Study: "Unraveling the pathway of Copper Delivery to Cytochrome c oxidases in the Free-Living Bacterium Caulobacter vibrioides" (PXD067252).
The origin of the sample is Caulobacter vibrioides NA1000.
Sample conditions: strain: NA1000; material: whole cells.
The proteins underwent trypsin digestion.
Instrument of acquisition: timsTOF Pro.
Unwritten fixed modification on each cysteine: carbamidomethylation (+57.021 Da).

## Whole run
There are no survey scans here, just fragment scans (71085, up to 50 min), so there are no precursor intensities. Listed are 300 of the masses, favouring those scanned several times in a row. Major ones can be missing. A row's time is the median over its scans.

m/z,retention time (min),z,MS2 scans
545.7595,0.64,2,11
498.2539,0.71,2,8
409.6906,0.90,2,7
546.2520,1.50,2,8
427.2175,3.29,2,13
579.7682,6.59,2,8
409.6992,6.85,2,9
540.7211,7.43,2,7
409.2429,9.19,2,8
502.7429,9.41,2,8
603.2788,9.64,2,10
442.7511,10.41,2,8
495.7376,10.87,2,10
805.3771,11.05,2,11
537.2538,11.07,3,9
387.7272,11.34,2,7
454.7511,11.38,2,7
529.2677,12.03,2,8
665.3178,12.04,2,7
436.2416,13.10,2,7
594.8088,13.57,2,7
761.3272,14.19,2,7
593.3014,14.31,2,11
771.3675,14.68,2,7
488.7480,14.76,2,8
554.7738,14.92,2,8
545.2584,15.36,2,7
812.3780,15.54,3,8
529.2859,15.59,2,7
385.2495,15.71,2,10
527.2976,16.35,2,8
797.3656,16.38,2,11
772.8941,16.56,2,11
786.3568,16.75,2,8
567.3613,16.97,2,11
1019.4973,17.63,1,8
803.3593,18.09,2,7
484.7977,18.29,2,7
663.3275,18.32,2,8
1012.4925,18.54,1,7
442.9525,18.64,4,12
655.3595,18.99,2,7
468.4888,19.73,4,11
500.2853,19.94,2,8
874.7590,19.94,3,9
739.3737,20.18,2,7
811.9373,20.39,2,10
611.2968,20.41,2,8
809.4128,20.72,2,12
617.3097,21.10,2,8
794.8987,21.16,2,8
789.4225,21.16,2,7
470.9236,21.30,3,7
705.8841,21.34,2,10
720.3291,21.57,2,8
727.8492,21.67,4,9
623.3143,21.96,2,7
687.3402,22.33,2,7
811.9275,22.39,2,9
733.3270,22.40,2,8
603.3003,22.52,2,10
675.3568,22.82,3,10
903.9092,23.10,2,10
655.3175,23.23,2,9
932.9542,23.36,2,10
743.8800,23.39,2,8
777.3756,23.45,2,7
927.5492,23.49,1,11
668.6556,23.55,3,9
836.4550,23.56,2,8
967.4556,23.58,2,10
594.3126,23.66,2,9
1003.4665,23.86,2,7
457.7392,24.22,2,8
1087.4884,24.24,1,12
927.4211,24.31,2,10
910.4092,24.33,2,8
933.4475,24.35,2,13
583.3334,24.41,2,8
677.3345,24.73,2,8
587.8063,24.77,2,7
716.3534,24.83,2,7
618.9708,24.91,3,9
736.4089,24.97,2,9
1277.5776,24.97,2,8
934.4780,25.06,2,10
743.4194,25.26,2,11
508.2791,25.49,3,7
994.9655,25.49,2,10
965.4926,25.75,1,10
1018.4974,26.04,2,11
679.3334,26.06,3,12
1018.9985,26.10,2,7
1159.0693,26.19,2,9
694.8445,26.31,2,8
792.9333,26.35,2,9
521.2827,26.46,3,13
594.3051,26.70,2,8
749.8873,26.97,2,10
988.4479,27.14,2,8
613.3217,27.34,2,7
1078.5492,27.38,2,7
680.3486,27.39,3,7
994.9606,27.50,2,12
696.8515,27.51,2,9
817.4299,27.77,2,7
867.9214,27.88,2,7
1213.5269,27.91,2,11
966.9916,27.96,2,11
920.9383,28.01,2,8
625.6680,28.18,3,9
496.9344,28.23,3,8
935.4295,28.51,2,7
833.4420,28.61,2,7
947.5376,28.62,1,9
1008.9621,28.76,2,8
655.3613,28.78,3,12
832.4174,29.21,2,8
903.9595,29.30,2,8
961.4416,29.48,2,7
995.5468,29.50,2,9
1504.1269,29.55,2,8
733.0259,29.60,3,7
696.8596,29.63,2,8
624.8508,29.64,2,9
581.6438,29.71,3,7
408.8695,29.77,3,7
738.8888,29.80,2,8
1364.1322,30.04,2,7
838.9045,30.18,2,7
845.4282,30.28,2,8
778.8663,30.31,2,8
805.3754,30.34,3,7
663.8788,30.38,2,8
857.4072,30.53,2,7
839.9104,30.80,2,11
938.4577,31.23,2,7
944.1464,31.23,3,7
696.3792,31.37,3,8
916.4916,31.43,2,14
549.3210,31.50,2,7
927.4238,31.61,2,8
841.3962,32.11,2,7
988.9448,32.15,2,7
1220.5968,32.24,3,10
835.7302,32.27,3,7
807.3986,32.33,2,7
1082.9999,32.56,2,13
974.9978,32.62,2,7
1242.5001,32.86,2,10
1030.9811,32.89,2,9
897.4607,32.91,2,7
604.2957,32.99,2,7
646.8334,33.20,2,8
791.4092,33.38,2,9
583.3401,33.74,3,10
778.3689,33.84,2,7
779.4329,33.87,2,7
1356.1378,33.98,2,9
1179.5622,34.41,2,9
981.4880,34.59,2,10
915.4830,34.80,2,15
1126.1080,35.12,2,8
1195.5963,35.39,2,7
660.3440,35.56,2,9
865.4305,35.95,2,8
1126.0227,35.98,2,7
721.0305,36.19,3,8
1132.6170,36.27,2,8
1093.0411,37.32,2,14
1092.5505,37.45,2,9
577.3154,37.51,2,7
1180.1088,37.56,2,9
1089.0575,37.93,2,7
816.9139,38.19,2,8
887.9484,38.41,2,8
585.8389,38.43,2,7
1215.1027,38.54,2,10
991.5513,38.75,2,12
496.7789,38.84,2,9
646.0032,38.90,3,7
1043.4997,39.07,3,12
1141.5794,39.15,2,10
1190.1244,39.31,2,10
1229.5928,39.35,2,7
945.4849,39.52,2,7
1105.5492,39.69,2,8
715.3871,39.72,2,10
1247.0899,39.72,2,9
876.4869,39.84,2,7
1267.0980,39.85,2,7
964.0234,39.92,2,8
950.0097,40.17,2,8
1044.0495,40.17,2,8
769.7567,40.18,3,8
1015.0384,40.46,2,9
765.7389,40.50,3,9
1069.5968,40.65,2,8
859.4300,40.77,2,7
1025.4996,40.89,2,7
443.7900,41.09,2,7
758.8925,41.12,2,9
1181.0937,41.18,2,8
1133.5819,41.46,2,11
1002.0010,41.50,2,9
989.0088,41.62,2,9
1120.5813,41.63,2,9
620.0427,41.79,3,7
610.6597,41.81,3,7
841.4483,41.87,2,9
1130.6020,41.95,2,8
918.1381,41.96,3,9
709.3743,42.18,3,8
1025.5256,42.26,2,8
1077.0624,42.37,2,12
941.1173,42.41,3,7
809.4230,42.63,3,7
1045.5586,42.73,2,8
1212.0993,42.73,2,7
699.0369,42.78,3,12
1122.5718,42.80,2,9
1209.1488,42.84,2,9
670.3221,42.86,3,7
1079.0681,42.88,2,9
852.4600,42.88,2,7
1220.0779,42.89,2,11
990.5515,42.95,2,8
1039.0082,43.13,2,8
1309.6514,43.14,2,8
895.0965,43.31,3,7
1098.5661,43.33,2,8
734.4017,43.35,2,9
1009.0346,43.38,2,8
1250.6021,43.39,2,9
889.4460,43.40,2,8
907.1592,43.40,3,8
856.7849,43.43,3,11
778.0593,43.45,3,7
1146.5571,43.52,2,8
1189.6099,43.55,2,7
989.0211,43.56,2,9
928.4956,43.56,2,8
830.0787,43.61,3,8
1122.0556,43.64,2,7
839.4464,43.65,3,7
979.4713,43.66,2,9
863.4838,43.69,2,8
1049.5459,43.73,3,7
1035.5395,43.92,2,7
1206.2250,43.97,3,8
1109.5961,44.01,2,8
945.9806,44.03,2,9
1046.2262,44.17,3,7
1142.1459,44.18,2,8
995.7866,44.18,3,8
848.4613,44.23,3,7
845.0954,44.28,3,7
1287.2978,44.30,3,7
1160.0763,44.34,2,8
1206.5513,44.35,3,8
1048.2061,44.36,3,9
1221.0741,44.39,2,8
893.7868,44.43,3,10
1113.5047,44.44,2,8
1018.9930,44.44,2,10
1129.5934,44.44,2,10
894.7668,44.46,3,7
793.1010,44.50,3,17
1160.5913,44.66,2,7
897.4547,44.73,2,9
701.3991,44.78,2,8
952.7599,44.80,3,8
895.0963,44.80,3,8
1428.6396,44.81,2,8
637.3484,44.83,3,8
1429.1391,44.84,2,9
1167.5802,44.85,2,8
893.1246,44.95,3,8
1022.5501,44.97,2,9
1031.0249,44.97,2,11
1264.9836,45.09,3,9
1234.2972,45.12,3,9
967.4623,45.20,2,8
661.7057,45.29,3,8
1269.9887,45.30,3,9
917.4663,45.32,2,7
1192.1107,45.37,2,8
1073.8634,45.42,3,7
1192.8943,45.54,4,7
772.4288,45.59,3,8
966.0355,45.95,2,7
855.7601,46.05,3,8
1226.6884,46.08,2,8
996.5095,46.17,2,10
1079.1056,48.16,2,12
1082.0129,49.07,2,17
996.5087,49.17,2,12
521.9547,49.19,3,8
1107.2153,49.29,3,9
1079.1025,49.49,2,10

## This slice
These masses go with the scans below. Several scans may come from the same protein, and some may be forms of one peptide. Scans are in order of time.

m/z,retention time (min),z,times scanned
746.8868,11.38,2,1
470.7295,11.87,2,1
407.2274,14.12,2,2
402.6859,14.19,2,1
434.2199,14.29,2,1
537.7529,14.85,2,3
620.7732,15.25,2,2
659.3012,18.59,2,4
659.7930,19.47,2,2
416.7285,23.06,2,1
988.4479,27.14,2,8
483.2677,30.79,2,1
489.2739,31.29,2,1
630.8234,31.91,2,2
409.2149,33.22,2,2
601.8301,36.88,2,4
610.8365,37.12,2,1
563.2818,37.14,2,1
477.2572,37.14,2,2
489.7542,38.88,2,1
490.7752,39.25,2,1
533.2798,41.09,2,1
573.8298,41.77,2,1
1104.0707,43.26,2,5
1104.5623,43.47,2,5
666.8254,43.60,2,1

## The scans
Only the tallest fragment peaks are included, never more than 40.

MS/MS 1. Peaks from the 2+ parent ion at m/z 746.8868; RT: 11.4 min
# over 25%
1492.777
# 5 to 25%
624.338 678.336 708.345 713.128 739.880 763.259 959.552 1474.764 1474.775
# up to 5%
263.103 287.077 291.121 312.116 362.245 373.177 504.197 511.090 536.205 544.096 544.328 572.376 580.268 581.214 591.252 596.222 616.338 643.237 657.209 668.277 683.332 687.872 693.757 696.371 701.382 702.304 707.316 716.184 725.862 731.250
Leading candidate: TGSCKGQTTPISKK
Estimated confidence: fairly high, 90%
Peak annotations:
  362.245 y3
  544.328 y10(2+)
  572.376 y5
  591.252 b6
  624.338 y11(2+)
  696.371 y13(2+)
  959.552 y9
  1492.777 precursor

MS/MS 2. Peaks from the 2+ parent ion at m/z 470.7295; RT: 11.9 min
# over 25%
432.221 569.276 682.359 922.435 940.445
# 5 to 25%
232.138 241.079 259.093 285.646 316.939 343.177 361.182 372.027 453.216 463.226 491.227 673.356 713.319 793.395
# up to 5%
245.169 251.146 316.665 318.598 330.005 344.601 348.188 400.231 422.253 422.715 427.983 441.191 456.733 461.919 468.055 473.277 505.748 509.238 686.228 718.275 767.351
Leading candidate: EEIHAEGR
Estimated confidence: high, 99%
Peak annotations:
  232.138 y2
  241.079 b2-H2O
  259.093 b2
  343.177 y3-H2O
  361.182 y3
  432.221 y4
  491.227 b4-H2O
  509.238 b4
  569.276 y5
  682.359 y6
  793.395 y7-H2O
  940.445 precursor

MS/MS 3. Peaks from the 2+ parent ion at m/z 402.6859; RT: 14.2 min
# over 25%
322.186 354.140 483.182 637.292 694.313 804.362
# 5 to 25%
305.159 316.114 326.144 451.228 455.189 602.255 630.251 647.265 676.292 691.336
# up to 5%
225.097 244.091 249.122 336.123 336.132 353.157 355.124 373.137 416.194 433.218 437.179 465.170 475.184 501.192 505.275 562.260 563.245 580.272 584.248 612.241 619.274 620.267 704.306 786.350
Leading candidate: no peptide assigned

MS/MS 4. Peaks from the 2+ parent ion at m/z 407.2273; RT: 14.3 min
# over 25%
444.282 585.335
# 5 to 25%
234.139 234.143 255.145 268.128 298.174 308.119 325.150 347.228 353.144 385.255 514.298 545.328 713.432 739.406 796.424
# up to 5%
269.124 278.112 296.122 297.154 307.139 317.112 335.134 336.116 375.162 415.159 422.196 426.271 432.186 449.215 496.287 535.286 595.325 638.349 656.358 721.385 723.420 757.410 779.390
Leading candidate: GQT[Dehydrated]TPISK
Estimated confidence: medium, 80%
Next best: something unlisted, very low, 20%
Peak annotations:
  234.143 y2
  269.124 b3
  298.174 internal-PIS
  347.228 y3
  353.144 b4-NH3
  426.271 y4-H2O
  444.282 y4
  449.215 b5-H2O
  545.328 y5

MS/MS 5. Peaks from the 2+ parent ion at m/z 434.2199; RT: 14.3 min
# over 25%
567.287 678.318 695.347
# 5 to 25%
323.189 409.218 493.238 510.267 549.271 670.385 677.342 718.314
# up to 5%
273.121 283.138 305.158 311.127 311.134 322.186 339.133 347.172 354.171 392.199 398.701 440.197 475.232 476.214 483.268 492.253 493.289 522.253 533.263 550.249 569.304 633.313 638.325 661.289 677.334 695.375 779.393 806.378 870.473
Leading candidate: ATQGTSFR
Estimated confidence: high, 99%
Peak annotations:
  283.138 b3-H2O
  305.158 y2-NH3
  322.186 y2
  398.701 y7(2+)
  409.218 y3
  492.253 y4-H2O
  493.238 y4-NH3
  510.267 y4
  549.271 y5-H2O
  567.287 y5
  677.334 y6-H2O
  678.318 y6-NH3
  695.347 y6

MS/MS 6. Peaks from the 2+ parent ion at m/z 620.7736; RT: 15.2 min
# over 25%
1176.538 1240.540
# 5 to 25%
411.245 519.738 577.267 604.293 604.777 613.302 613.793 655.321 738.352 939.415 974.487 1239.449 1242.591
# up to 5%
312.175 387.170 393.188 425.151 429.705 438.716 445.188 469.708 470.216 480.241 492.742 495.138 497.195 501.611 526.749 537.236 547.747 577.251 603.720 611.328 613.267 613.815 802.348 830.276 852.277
Leading candidate: SDVHM[Oxidation]EDVHR
Estimated confidence: high, 99%
Peak annotations:
  312.175 y2
  411.245 y3
  470.216 y7(2+)
  519.738 y8(2+)
  577.251 y9(2+)
  655.321 y5
  738.352 y6-CH4SO
  802.348 y6
  939.415 y7
  1240.540 precursor

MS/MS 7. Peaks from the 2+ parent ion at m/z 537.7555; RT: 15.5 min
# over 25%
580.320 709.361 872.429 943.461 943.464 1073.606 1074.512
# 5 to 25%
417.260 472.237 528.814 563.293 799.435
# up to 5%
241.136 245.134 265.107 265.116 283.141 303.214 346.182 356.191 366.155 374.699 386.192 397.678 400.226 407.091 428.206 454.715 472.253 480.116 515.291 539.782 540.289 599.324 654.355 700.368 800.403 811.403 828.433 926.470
Leading candidate: MAYEYNKR
Estimated confidence: high, 99%
Peak annotations:
  303.214 y2
  346.182 y5-H2O(2+)
  366.155 b3
  400.226 y3-NH3
  417.260 y3
  428.206 y6-NH3(2+)
  472.237 y7(2+)
  563.293 y4-NH3
  580.320 y4
  709.361 y5
  872.429 y6
  943.464 y7
  1074.512 precursor

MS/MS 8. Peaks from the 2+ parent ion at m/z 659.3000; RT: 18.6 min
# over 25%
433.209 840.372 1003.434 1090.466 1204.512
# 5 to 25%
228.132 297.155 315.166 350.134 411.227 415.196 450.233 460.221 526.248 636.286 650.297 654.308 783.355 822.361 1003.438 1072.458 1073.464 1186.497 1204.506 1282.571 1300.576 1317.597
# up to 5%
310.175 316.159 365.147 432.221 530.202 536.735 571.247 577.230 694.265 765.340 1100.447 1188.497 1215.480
Leading candidate: INSYGEQDTYK
Estimated confidence: high, 99%
Peak annotations:
  228.132 b2
  297.155 b3-H2O
  310.175 y2
  315.166 b3
  350.134 internal-YGE
  365.147 internal-NSY
  411.227 y3
  460.221 b4-H2O
  526.248 y4
  536.735 y9-H2O(2+)
  636.286 y5-H2O
  650.297 precursor-H2O(2+)
  654.308 y5
  765.340 y6-H2O
  783.355 y6
  822.361 y7-H2O
  840.372 y7
  1003.438 y8
  1072.458 y9-H2O
  1090.466 y9
  1186.497 y10-H2O
  1204.512 y10
  1317.597 precursor

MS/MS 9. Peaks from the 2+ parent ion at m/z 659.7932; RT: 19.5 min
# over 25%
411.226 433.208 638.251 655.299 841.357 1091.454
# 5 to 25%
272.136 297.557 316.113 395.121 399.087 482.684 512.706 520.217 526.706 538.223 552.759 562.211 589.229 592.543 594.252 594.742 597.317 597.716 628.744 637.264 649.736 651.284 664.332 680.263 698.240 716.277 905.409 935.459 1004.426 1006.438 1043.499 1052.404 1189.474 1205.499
Compared with scan 8, this peptide measures about 0.99 Da heavier. The peaks in common include that scan's y3. Moved by the same mass: scan 8's y5 to 655.299, y7 to 841.357, y8 to 1004.426, y9 to 1091.454, y10 to 1205.499.
Leading candidate: INSYGEQ[Deamidated]DTYK
Estimated confidence: high, 98%
Peak annotations:
  316.113 internal-GEQ[Deamidated]
  411.226 y3
  594.252 y10-H2O(2+)
  594.742 y10-NH3(2+)
  651.284 precursor-NH3(2+)
  655.299 y5
  841.357 y7
  1004.426 y8
  1091.454 y9
  1205.499 y10

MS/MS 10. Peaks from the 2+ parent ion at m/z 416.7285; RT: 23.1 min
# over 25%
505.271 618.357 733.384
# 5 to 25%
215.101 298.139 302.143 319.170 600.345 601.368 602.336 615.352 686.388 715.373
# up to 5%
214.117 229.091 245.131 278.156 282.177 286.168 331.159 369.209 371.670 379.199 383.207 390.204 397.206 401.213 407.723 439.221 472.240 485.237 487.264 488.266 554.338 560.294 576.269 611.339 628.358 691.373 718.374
Leading candidate: VDLSVSGR
Estimated confidence: high, 99%
Peak annotations:
  215.101 b2
  302.143 y3-NH3
  319.170 y3
  331.159 internal-SVSG
  397.206 b4-H2O
  401.213 y4-NH3
  407.723 precursor-H2O(2+)
  487.264 y5-H2O
  505.271 y5
  600.345 y6-H2O
  618.357 y6
  715.373 y7-H2O
  733.384 y7

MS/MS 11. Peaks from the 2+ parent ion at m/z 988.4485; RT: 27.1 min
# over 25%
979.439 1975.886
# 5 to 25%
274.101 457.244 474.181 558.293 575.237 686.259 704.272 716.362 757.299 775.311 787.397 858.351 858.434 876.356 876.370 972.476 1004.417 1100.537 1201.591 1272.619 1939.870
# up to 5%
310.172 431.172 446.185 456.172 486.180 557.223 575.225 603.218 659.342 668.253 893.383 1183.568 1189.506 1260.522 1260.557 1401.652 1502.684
Leading candidate: ASDAETEATQNAAGTTFYK
Estimated confidence: high, 99%
Peak annotations:
  274.101 b3
  310.172 y2
  446.185 a5
  456.172 b5-H2O
  457.244 y3
  474.181 b5
  557.223 b6-H2O
  558.293 y4
  575.237 b6
  659.342 y5
  686.259 b7-H2O
  704.272 b7
  716.362 y6
  757.299 b8-H2O
  775.311 b8
  787.397 y7
  858.351 b9-H2O
  858.434 y8
  876.356 b9
  972.476 y9
  979.439 precursor-H2O(2+)
  1004.417 b10
  1100.537 y10
  1183.568 y11-H2O
  1189.506 b12
  1201.591 y11
  1260.522 b13
  1272.619 y12
  1401.652 y13
  1975.886 precursor

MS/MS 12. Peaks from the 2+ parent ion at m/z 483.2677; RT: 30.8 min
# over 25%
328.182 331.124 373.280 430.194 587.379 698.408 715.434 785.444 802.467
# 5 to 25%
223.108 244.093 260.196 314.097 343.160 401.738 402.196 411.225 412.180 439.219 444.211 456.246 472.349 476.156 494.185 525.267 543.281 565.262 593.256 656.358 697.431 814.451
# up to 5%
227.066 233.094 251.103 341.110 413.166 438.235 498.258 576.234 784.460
Leading candidate: YSQDVILK
Estimated confidence: high, 99%
Peak annotations:
  223.108 a2
  233.094 b2-H2O
  244.093 internal-QD
  251.103 b2
  260.196 y2
  331.124 internal-SQD
  343.160 internal-QDV
  373.280 y3
  401.738 y7(2+)
  430.194 internal-SQDV
  456.246 internal-QDVI
  472.349 y4
  494.185 b4
  565.262 a5
  576.234 b5-NH3
  587.379 y5
  593.256 b5
  697.431 y6-H2O
  698.408 y6-NH3
  715.434 y6
  784.460 y7-H2O
  785.444 y7-NH3
  802.467 y7

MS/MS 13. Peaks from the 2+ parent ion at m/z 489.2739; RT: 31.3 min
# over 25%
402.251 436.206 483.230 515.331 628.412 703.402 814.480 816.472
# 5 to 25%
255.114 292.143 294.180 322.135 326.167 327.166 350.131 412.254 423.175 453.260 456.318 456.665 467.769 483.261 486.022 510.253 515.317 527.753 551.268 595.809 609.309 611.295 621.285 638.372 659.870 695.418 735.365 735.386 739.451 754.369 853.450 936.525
Leading candidate: YGEILLNR
Estimated confidence: fairly high, 95%
Peak annotations:
  322.135 a3
  350.131 b3
  402.251 y3
  515.331 y4
  628.412 y5
  739.451 y6-H2O
  814.480 y7

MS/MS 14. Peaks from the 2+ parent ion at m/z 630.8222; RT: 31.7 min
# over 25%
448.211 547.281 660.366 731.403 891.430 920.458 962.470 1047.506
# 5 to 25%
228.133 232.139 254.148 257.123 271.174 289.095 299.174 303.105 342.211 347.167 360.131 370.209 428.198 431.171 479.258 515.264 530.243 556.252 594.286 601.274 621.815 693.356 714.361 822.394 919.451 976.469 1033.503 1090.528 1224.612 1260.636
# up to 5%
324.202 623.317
Leading candidate: GLGAACALVTDGR
Estimated confidence: high, 99%
Peak annotations:
  228.133 b3
  232.139 y2
  271.174 a4
  299.174 b4
  342.211 a5
  347.167 y3
  360.131 internal-GAAC
  370.209 b5
  448.211 y4
  530.243 b6
  547.281 y5
  601.274 b7
  621.815 precursor-H2O(2+)
  660.366 y6
  714.361 b8
  731.403 y7
  891.430 y8
  962.470 y9
  1033.503 y10
  1090.528 y11
  1260.636 precursor

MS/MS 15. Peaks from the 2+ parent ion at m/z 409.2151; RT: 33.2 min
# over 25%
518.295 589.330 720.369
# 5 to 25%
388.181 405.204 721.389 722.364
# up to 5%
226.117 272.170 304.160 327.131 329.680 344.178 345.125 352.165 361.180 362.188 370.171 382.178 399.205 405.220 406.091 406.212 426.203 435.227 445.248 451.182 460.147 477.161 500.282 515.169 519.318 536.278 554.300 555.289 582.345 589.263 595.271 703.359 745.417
Leading candidate: PMAITER
Estimated confidence: high, 99%
Peak annotations:
  304.160 y2
  344.178 internal-ITE
  388.181 y3-NH3
  405.204 y3
  500.282 y4-H2O
  518.295 y4
  589.330 y5
  720.369 y6

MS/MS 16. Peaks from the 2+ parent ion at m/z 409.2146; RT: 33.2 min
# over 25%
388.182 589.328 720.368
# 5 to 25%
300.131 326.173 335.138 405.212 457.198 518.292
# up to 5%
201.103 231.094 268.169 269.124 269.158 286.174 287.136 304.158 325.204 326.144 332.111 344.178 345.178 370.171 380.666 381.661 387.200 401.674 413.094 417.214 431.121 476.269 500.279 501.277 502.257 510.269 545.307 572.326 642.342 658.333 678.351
Same precursor as scan 15 and at about the same time. Shared peaks include scan 15's y2, y3, y4, y5 and y6.
Leading candidate: PMAITER
Estimated confidence: high, 99%
Peak annotations:
  201.103 a2
  231.094 internal-TE
  286.174 internal-AIT
  287.136 y2-NH3
  304.158 y2
  326.173 internal-ITE-H2O
  344.178 internal-ITE
  387.200 y3-H2O
  388.182 y3-NH3
  405.212 y3
  417.214 internal-MAIT
  500.279 y4-H2O
  518.292 y4
  589.328 y5
  720.368 y6

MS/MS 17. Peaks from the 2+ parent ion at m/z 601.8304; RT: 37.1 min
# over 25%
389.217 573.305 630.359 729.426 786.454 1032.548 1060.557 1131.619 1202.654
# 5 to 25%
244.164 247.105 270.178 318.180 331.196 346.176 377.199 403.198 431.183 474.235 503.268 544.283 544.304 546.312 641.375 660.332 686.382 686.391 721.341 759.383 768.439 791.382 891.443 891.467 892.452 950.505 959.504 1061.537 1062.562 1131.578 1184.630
Leading candidate: AVT[Dehydrated]YGVIWSPK
Estimated confidence: fairly high, 90%
Peak annotations:
  244.164 y2
  247.105 internal-T[Dehydrated]Y
  270.178 internal-GVI
  331.196 y3
  346.176 internal-VT[Dehydrated]Y
  403.198 internal-VT[Dehydrated]YG
  474.235 b5
  573.305 b6
  630.359 y5
  686.391 b7
  729.426 y6
  768.439 y7-H2O
  786.454 y7
  959.504 b9
  1032.548 y9
  1131.619 y10
  1202.654 precursor

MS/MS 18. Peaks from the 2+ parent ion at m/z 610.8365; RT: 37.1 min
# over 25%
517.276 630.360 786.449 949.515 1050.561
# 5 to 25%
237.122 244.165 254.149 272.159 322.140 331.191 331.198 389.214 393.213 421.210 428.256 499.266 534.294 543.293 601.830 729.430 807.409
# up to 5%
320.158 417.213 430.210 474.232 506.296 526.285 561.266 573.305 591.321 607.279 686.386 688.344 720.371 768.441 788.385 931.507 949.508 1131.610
Relative to scan 17, this peptide measures about 18.01 Da heavier. Shared peaks include that scan's y2, y3, y5, y6 and y7. Moved by the same mass: scan 17's b6 to 591.321, y9 to 1050.561.
Leading candidate: AVTYGVIWSPK
Estimated confidence: high, 99%
Peak annotations:
  244.165 y2
  254.149 b3-H2O
  272.159 b3
  320.158 internal-YGV
  322.140 internal-TYG
  331.198 y3
  417.213 b4-H2O
  421.210 internal-VTYG
  474.232 b5-H2O
  499.266 y4-H2O
  517.276 y4
  573.305 b6-H2O
  591.321 b6
  601.830 precursor-H2O(2+)
  630.360 y5
  686.386 b7-H2O
  729.430 y6
  768.441 y7-H2O
  786.449 y7
  931.507 y8-H2O
  949.515 y8
  1050.561 y9
  1131.610 y10-H2O

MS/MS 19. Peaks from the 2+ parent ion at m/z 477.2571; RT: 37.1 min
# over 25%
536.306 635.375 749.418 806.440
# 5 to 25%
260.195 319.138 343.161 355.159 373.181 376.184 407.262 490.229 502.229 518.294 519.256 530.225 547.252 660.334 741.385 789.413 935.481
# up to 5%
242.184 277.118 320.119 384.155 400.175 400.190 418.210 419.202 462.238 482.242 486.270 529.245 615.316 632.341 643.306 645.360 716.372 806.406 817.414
Leading candidate: FGNVEFLK
Estimated confidence: high, 99%
Peak annotations:
  242.184 y2-H2O
  260.195 y2
  277.118 internal-EF
  319.138 b3
  343.161 internal-NVE
  376.184 internal-VEF
  400.190 b4-H2O
  407.262 y3
  418.210 b4
  490.229 internal-NVEF
  518.294 y4-H2O
  519.256 a5
  529.245 b5-H2O
  530.225 b5-NH3
  536.306 y4
  547.252 b5
  635.375 y5
  749.418 y6
  789.413 y7-NH3
  806.440 y7

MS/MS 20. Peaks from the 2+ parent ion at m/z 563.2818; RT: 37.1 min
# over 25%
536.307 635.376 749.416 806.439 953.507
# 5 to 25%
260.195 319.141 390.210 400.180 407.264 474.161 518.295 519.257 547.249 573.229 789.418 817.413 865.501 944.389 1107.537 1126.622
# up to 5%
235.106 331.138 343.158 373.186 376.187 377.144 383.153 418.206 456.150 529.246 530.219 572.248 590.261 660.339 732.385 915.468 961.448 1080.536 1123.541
Relative to scan 19, this peptide measures about 172.05 Da heavier. Shared peaks include that scan's y2, y3, y4, y5, y6 and y7. Shifted by that mass: that scan's b4 to 590.261 (b6 here).
Leading candidate: GDFGNVEFLK
Estimated confidence: high, 99%
Peak annotations:
  260.195 y2
  319.141 internal-FGN
  343.158 internal-NVE
  376.187 internal-VEF
  377.144 b4
  400.180 internal-GNVE
  407.264 y3
  418.206 internal-FGNV
  474.161 b5-NH3
  518.295 y4-H2O
  536.307 y4
  572.248 b6-H2O
  573.229 b6-NH3
  590.261 b6
  635.376 y5
  732.385 y6-NH3
  749.416 y6
  789.418 y7-NH3
  806.439 y7
  953.507 y8
  961.448 b9-H2O

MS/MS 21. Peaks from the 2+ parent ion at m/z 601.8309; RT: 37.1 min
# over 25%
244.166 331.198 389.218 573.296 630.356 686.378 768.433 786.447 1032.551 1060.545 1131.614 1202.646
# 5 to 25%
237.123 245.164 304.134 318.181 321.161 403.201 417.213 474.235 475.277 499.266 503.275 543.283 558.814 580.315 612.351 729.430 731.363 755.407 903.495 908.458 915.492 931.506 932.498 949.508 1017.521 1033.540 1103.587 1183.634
The same precursor as scan 17 and at about the same time. Recurring here: scan 17's b7, y2, y3, y5, y6, y7, y9 and y10.
Leading candidate: AVT[Dehydrated]YGVIWSPK
Estimated confidence: fairly high, 90%
Peak annotations:
  244.166 y2
  331.198 y3
  389.218 a4
  417.213 b4
  474.235 b5
  499.266 y4-H2O
  573.296 b6
  612.351 y5-H2O
  630.356 y5
  686.378 b7
  729.430 y6
  768.433 y7-H2O
  786.447 y7
  931.506 y8-H2O
  932.498 y8-NH3
  949.508 y8
  1032.551 y9
  1131.614 y10
  1202.646 precursor

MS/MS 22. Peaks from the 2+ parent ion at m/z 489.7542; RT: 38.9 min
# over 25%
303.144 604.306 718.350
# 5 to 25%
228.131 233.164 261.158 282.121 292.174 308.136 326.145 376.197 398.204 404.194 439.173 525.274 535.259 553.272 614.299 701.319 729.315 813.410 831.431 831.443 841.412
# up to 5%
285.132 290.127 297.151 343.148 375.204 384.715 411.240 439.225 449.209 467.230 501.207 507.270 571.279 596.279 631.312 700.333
Leading candidate: FLNISTHF
Estimated confidence: high, 99%
Peak annotations:
  228.131 internal-LN
  233.164 a2
  261.158 b2
  285.132 y2-H2O
  303.144 y2
  308.136 internal-STH-H2O
  326.145 internal-STH
  375.204 b3
  398.204 b7-H2O(2+)
  404.194 y3
  439.225 internal-ISTH
  604.306 y5
  700.333 y6-H2O
  701.319 y6-NH3
  718.350 y6
  813.410 b7
  831.431 y7

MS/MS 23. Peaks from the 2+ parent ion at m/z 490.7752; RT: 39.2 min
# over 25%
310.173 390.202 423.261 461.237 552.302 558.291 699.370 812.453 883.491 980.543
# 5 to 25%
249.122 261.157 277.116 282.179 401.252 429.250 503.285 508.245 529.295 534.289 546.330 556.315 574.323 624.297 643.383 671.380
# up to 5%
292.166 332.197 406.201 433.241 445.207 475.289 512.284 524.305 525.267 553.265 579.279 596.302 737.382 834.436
Leading candidate: PALFELYK
Estimated confidence: high, 99%
Peak annotations:
  249.122 internal-FE-CO
  261.157 internal-LF
  277.116 internal-FE
  282.179 b3
  292.166 y2-H2O
  310.173 y2
  332.197 internal-ALF
  390.202 internal-LFE
  401.252 a4
  423.261 y3
  429.250 b4
  433.241 y7-H2O(2+)
  461.237 internal-ALFE
  503.285 internal-LFEL
  534.289 y4-H2O
  552.302 y4
  553.265 internal-FELY
  558.291 b5
  643.383 a6
  671.380 b6
  699.370 y5
  812.453 y6
  834.436 b7
  883.491 y7
  980.543 precursor

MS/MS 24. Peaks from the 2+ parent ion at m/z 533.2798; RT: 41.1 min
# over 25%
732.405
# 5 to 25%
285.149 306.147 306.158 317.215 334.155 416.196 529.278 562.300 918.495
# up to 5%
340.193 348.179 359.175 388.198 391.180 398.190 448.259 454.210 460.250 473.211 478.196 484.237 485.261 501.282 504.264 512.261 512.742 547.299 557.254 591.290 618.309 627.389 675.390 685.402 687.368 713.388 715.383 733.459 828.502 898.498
Leading candidate: FWGINMIGK
Estimated confidence: high, 99%
Peak annotations:
  306.158 a2
  317.215 y3
  334.155 b2
  359.175 internal-INM
  391.180 b3
  416.196 internal-GINM
  448.259 y4
  504.264 b4
  562.300 y5
  618.309 b5
  675.390 y6
  715.383 y7-NH3
  732.405 y7
  918.495 y8

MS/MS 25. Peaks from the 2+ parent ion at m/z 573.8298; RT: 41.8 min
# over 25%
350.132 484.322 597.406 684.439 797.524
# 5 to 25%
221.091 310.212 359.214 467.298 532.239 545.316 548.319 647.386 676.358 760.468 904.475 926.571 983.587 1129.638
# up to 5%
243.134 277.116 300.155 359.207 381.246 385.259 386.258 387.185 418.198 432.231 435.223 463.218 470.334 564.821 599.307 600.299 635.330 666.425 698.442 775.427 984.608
Leading candidate: YGELSIPVLR
Estimated confidence: high, 99%
Peak annotations:
  221.091 b2
  243.134 internal-EL
  300.155 internal-GEL
  310.212 internal-IPV
  350.132 b3
  387.185 internal-GELS
  435.223 a4
  463.218 b4
  467.298 y4-NH3
  484.322 y4
  532.239 b5-H2O
  564.821 precursor-H2O(2+)
  597.406 y5
  666.425 y6-H2O
  684.439 y6
  797.524 y7
  926.571 y8
  983.587 y9

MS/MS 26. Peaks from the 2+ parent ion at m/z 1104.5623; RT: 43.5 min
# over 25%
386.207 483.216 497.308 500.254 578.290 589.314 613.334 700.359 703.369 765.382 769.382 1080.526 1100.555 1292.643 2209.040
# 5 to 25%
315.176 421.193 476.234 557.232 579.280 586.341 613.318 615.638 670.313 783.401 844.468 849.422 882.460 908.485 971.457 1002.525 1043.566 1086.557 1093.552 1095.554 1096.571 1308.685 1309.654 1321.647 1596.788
Leading candidate: NASNLISTVTNNYINIAEQ[Deamidated]K
Estimated confidence: low, 60%
Next best: something unlisted, low, 40%
Peak annotations:
  476.234 y4
  483.216 b5-NH3
  500.254 b5
  589.314 y5
  613.334 b6
  700.359 b7
  703.369 y6
  783.401 b8-H2O
  882.460 b9-H2O
  1093.552 y9
  1095.554 precursor-H2O(2+)

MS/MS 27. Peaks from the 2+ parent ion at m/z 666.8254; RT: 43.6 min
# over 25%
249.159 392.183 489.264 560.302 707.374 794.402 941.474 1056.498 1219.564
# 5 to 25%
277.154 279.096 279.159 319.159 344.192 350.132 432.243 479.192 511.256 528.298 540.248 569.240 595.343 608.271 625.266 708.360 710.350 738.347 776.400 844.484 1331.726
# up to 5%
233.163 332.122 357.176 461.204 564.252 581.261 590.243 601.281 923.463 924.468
Leading candidate: LYDFSFAGLDGK
Estimated confidence: high, 99%
Peak annotations:
  249.159 a2
  277.154 b2
  279.096 internal-YD
  319.159 y3
  332.122 internal-DFS-H2O
  350.132 internal-DFS
  357.176 internal-AGLD
  392.183 b3
  432.243 y4
  489.264 y5
  560.302 y6
  601.281 y11-H2O(2+)
  608.271 b5-H2O
  707.374 y7
  776.400 y8-H2O
  794.402 y8
  923.463 y9-H2O
  924.468 y9-H2O iso1
  941.474 y9
  1056.498 y10
  1219.564 y11

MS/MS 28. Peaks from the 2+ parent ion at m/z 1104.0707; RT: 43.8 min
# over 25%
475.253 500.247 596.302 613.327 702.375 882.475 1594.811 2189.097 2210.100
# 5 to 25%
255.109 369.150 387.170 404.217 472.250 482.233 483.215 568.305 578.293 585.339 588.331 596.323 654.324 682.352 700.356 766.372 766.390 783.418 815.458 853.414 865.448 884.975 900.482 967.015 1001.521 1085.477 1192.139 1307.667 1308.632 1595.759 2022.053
Leading candidate: NASNLISTVTNNYINIAEQK
Estimated confidence: high, 99%
Peak annotations:
  255.109 b3-H2O
  369.150 b4-H2O
  387.170 b4
  404.217 y3
  472.250 a5
  475.253 y4
  482.233 b5-H2O
  483.215 b5-NH3
  500.247 b5
  585.339 a6
  588.331 y5
  596.302 b6-NH3
  613.327 b6
  654.324 y11(2+)
  682.352 b7-H2O
  700.356 b7
  702.375 y6
  815.458 y7
  882.475 b9-H2O
  900.482 b9
  1001.521 b10
  1307.667 y11
  1594.811 y14
  2022.053 y18

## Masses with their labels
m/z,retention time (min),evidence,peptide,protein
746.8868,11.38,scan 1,TGSCKGQTTPISKK,TonB-dependent outer membrane receptor (A0A0H3C8S1)
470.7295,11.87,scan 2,EEIHAEGR,DUF1697 domain-containing protein (A0A0H3C982)
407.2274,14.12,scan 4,GQT[Dehydrated]TPISK (uncertain),"TonB-dependent outer membrane receptor (A0A0H3C8S1), if the peptide is right"
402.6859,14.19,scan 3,unlabelled,-
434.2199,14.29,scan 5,ATQGTSFR,TonB-dependent outer membrane receptor (A0A0H3C8S1)
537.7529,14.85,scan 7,MAYEYNKR,TonB-dependent outer membrane receptor (A0A0H3C8S1)
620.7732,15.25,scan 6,SDVHM[Oxidation]EDVHR,ilvD
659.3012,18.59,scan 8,INSYGEQDTYK,TonB-dependent outer membrane receptor (A0A0H3C8S1)
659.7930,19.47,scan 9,INSYGEQ[Deamidated]DTYK,TonB-dependent outer membrane receptor (A0A0H3C8S1)
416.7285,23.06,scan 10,VDLSVSGR,TonB-dependent outer membrane receptor (A0A0H3C8S1)
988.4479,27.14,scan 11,ASDAETEATQNAAGTTFYK,TonB-dependent outer membrane receptor (A0A0H3C8S1)
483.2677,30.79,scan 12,YSQDVILK,TonB-dependent outer membrane receptor (A0A0H3C8S1)
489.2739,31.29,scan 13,YGEILLNR,TonB-dependent outer membrane receptor (A0A0H3C8S1)
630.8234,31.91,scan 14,GLGAACALVTDGR,ilvD
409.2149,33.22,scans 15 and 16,PMAITER,TonB-dependent outer membrane receptor (A0A0H3C8S1)
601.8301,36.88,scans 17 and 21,AVT[Dehydrated]YGVIWSPK,TonB-dependent outer membrane receptor (A0A0H3C8S1)
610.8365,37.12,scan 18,AVTYGVIWSPK,TonB-dependent outer membrane receptor (A0A0H3C8S1)
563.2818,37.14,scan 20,GDFGNVEFLK,TonB-dependent outer membrane receptor (A0A0H3C8S1)
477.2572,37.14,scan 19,FGNVEFLK,TonB-dependent outer membrane receptor (A0A0H3C8S1)
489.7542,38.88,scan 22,FLNISTHF,TonB-dependent outer membrane receptor (A0A0H3C8S1)
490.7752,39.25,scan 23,PALFELYK,TonB-dependent outer membrane receptor (A0A0H3C8S1)
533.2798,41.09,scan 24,FWGINMIGK,TonB-dependent outer membrane receptor (A0A0H3C8S1)
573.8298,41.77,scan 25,YGELSIPVLR,TonB-dependent outer membrane receptor (A0A0H3C8S1)
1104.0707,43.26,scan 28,NASNLISTVTNNYINIAEQK,TonB-dependent outer membrane receptor (A0A0H3C8S1)
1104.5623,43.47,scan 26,NASNLISTVTNNYINIAEQ[Deamidated]K (uncertain),"TonB-dependent outer membrane receptor (A0A0H3C8S1), if the peptide is right"
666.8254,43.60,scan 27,LYDFSFAGLDGK,TonB-dependent outer membrane receptor (A0A0H3C8S1)

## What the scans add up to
- Scans 1, 5, 7, 8, 9, 10, 11, 12, 13, 15, 16, 17, 18, 19, 20, 21, 22, 23, 24, 25, 27 and 28: 18 peptides of TonB-dependent outer membrane receptor (CCNA_01155, A0A0H3C8S1). These scans cover residues 149-155, 221-228, 276-287, 371-378, 437-446, 463-470, 480-493, 594-603, 611-618, 622-632, 647-654, 656-663, 732-742, 791-810, 879-906 and 970-977 of its 977 residues. Scans 4 and 26 may belong here too.
- Scans 6 and 14: 2 peptides of Dihydroxy-acid dehydratase (ilvD, B8H367). These scans cover residues 319-328 and 503-515 of its 617 residues.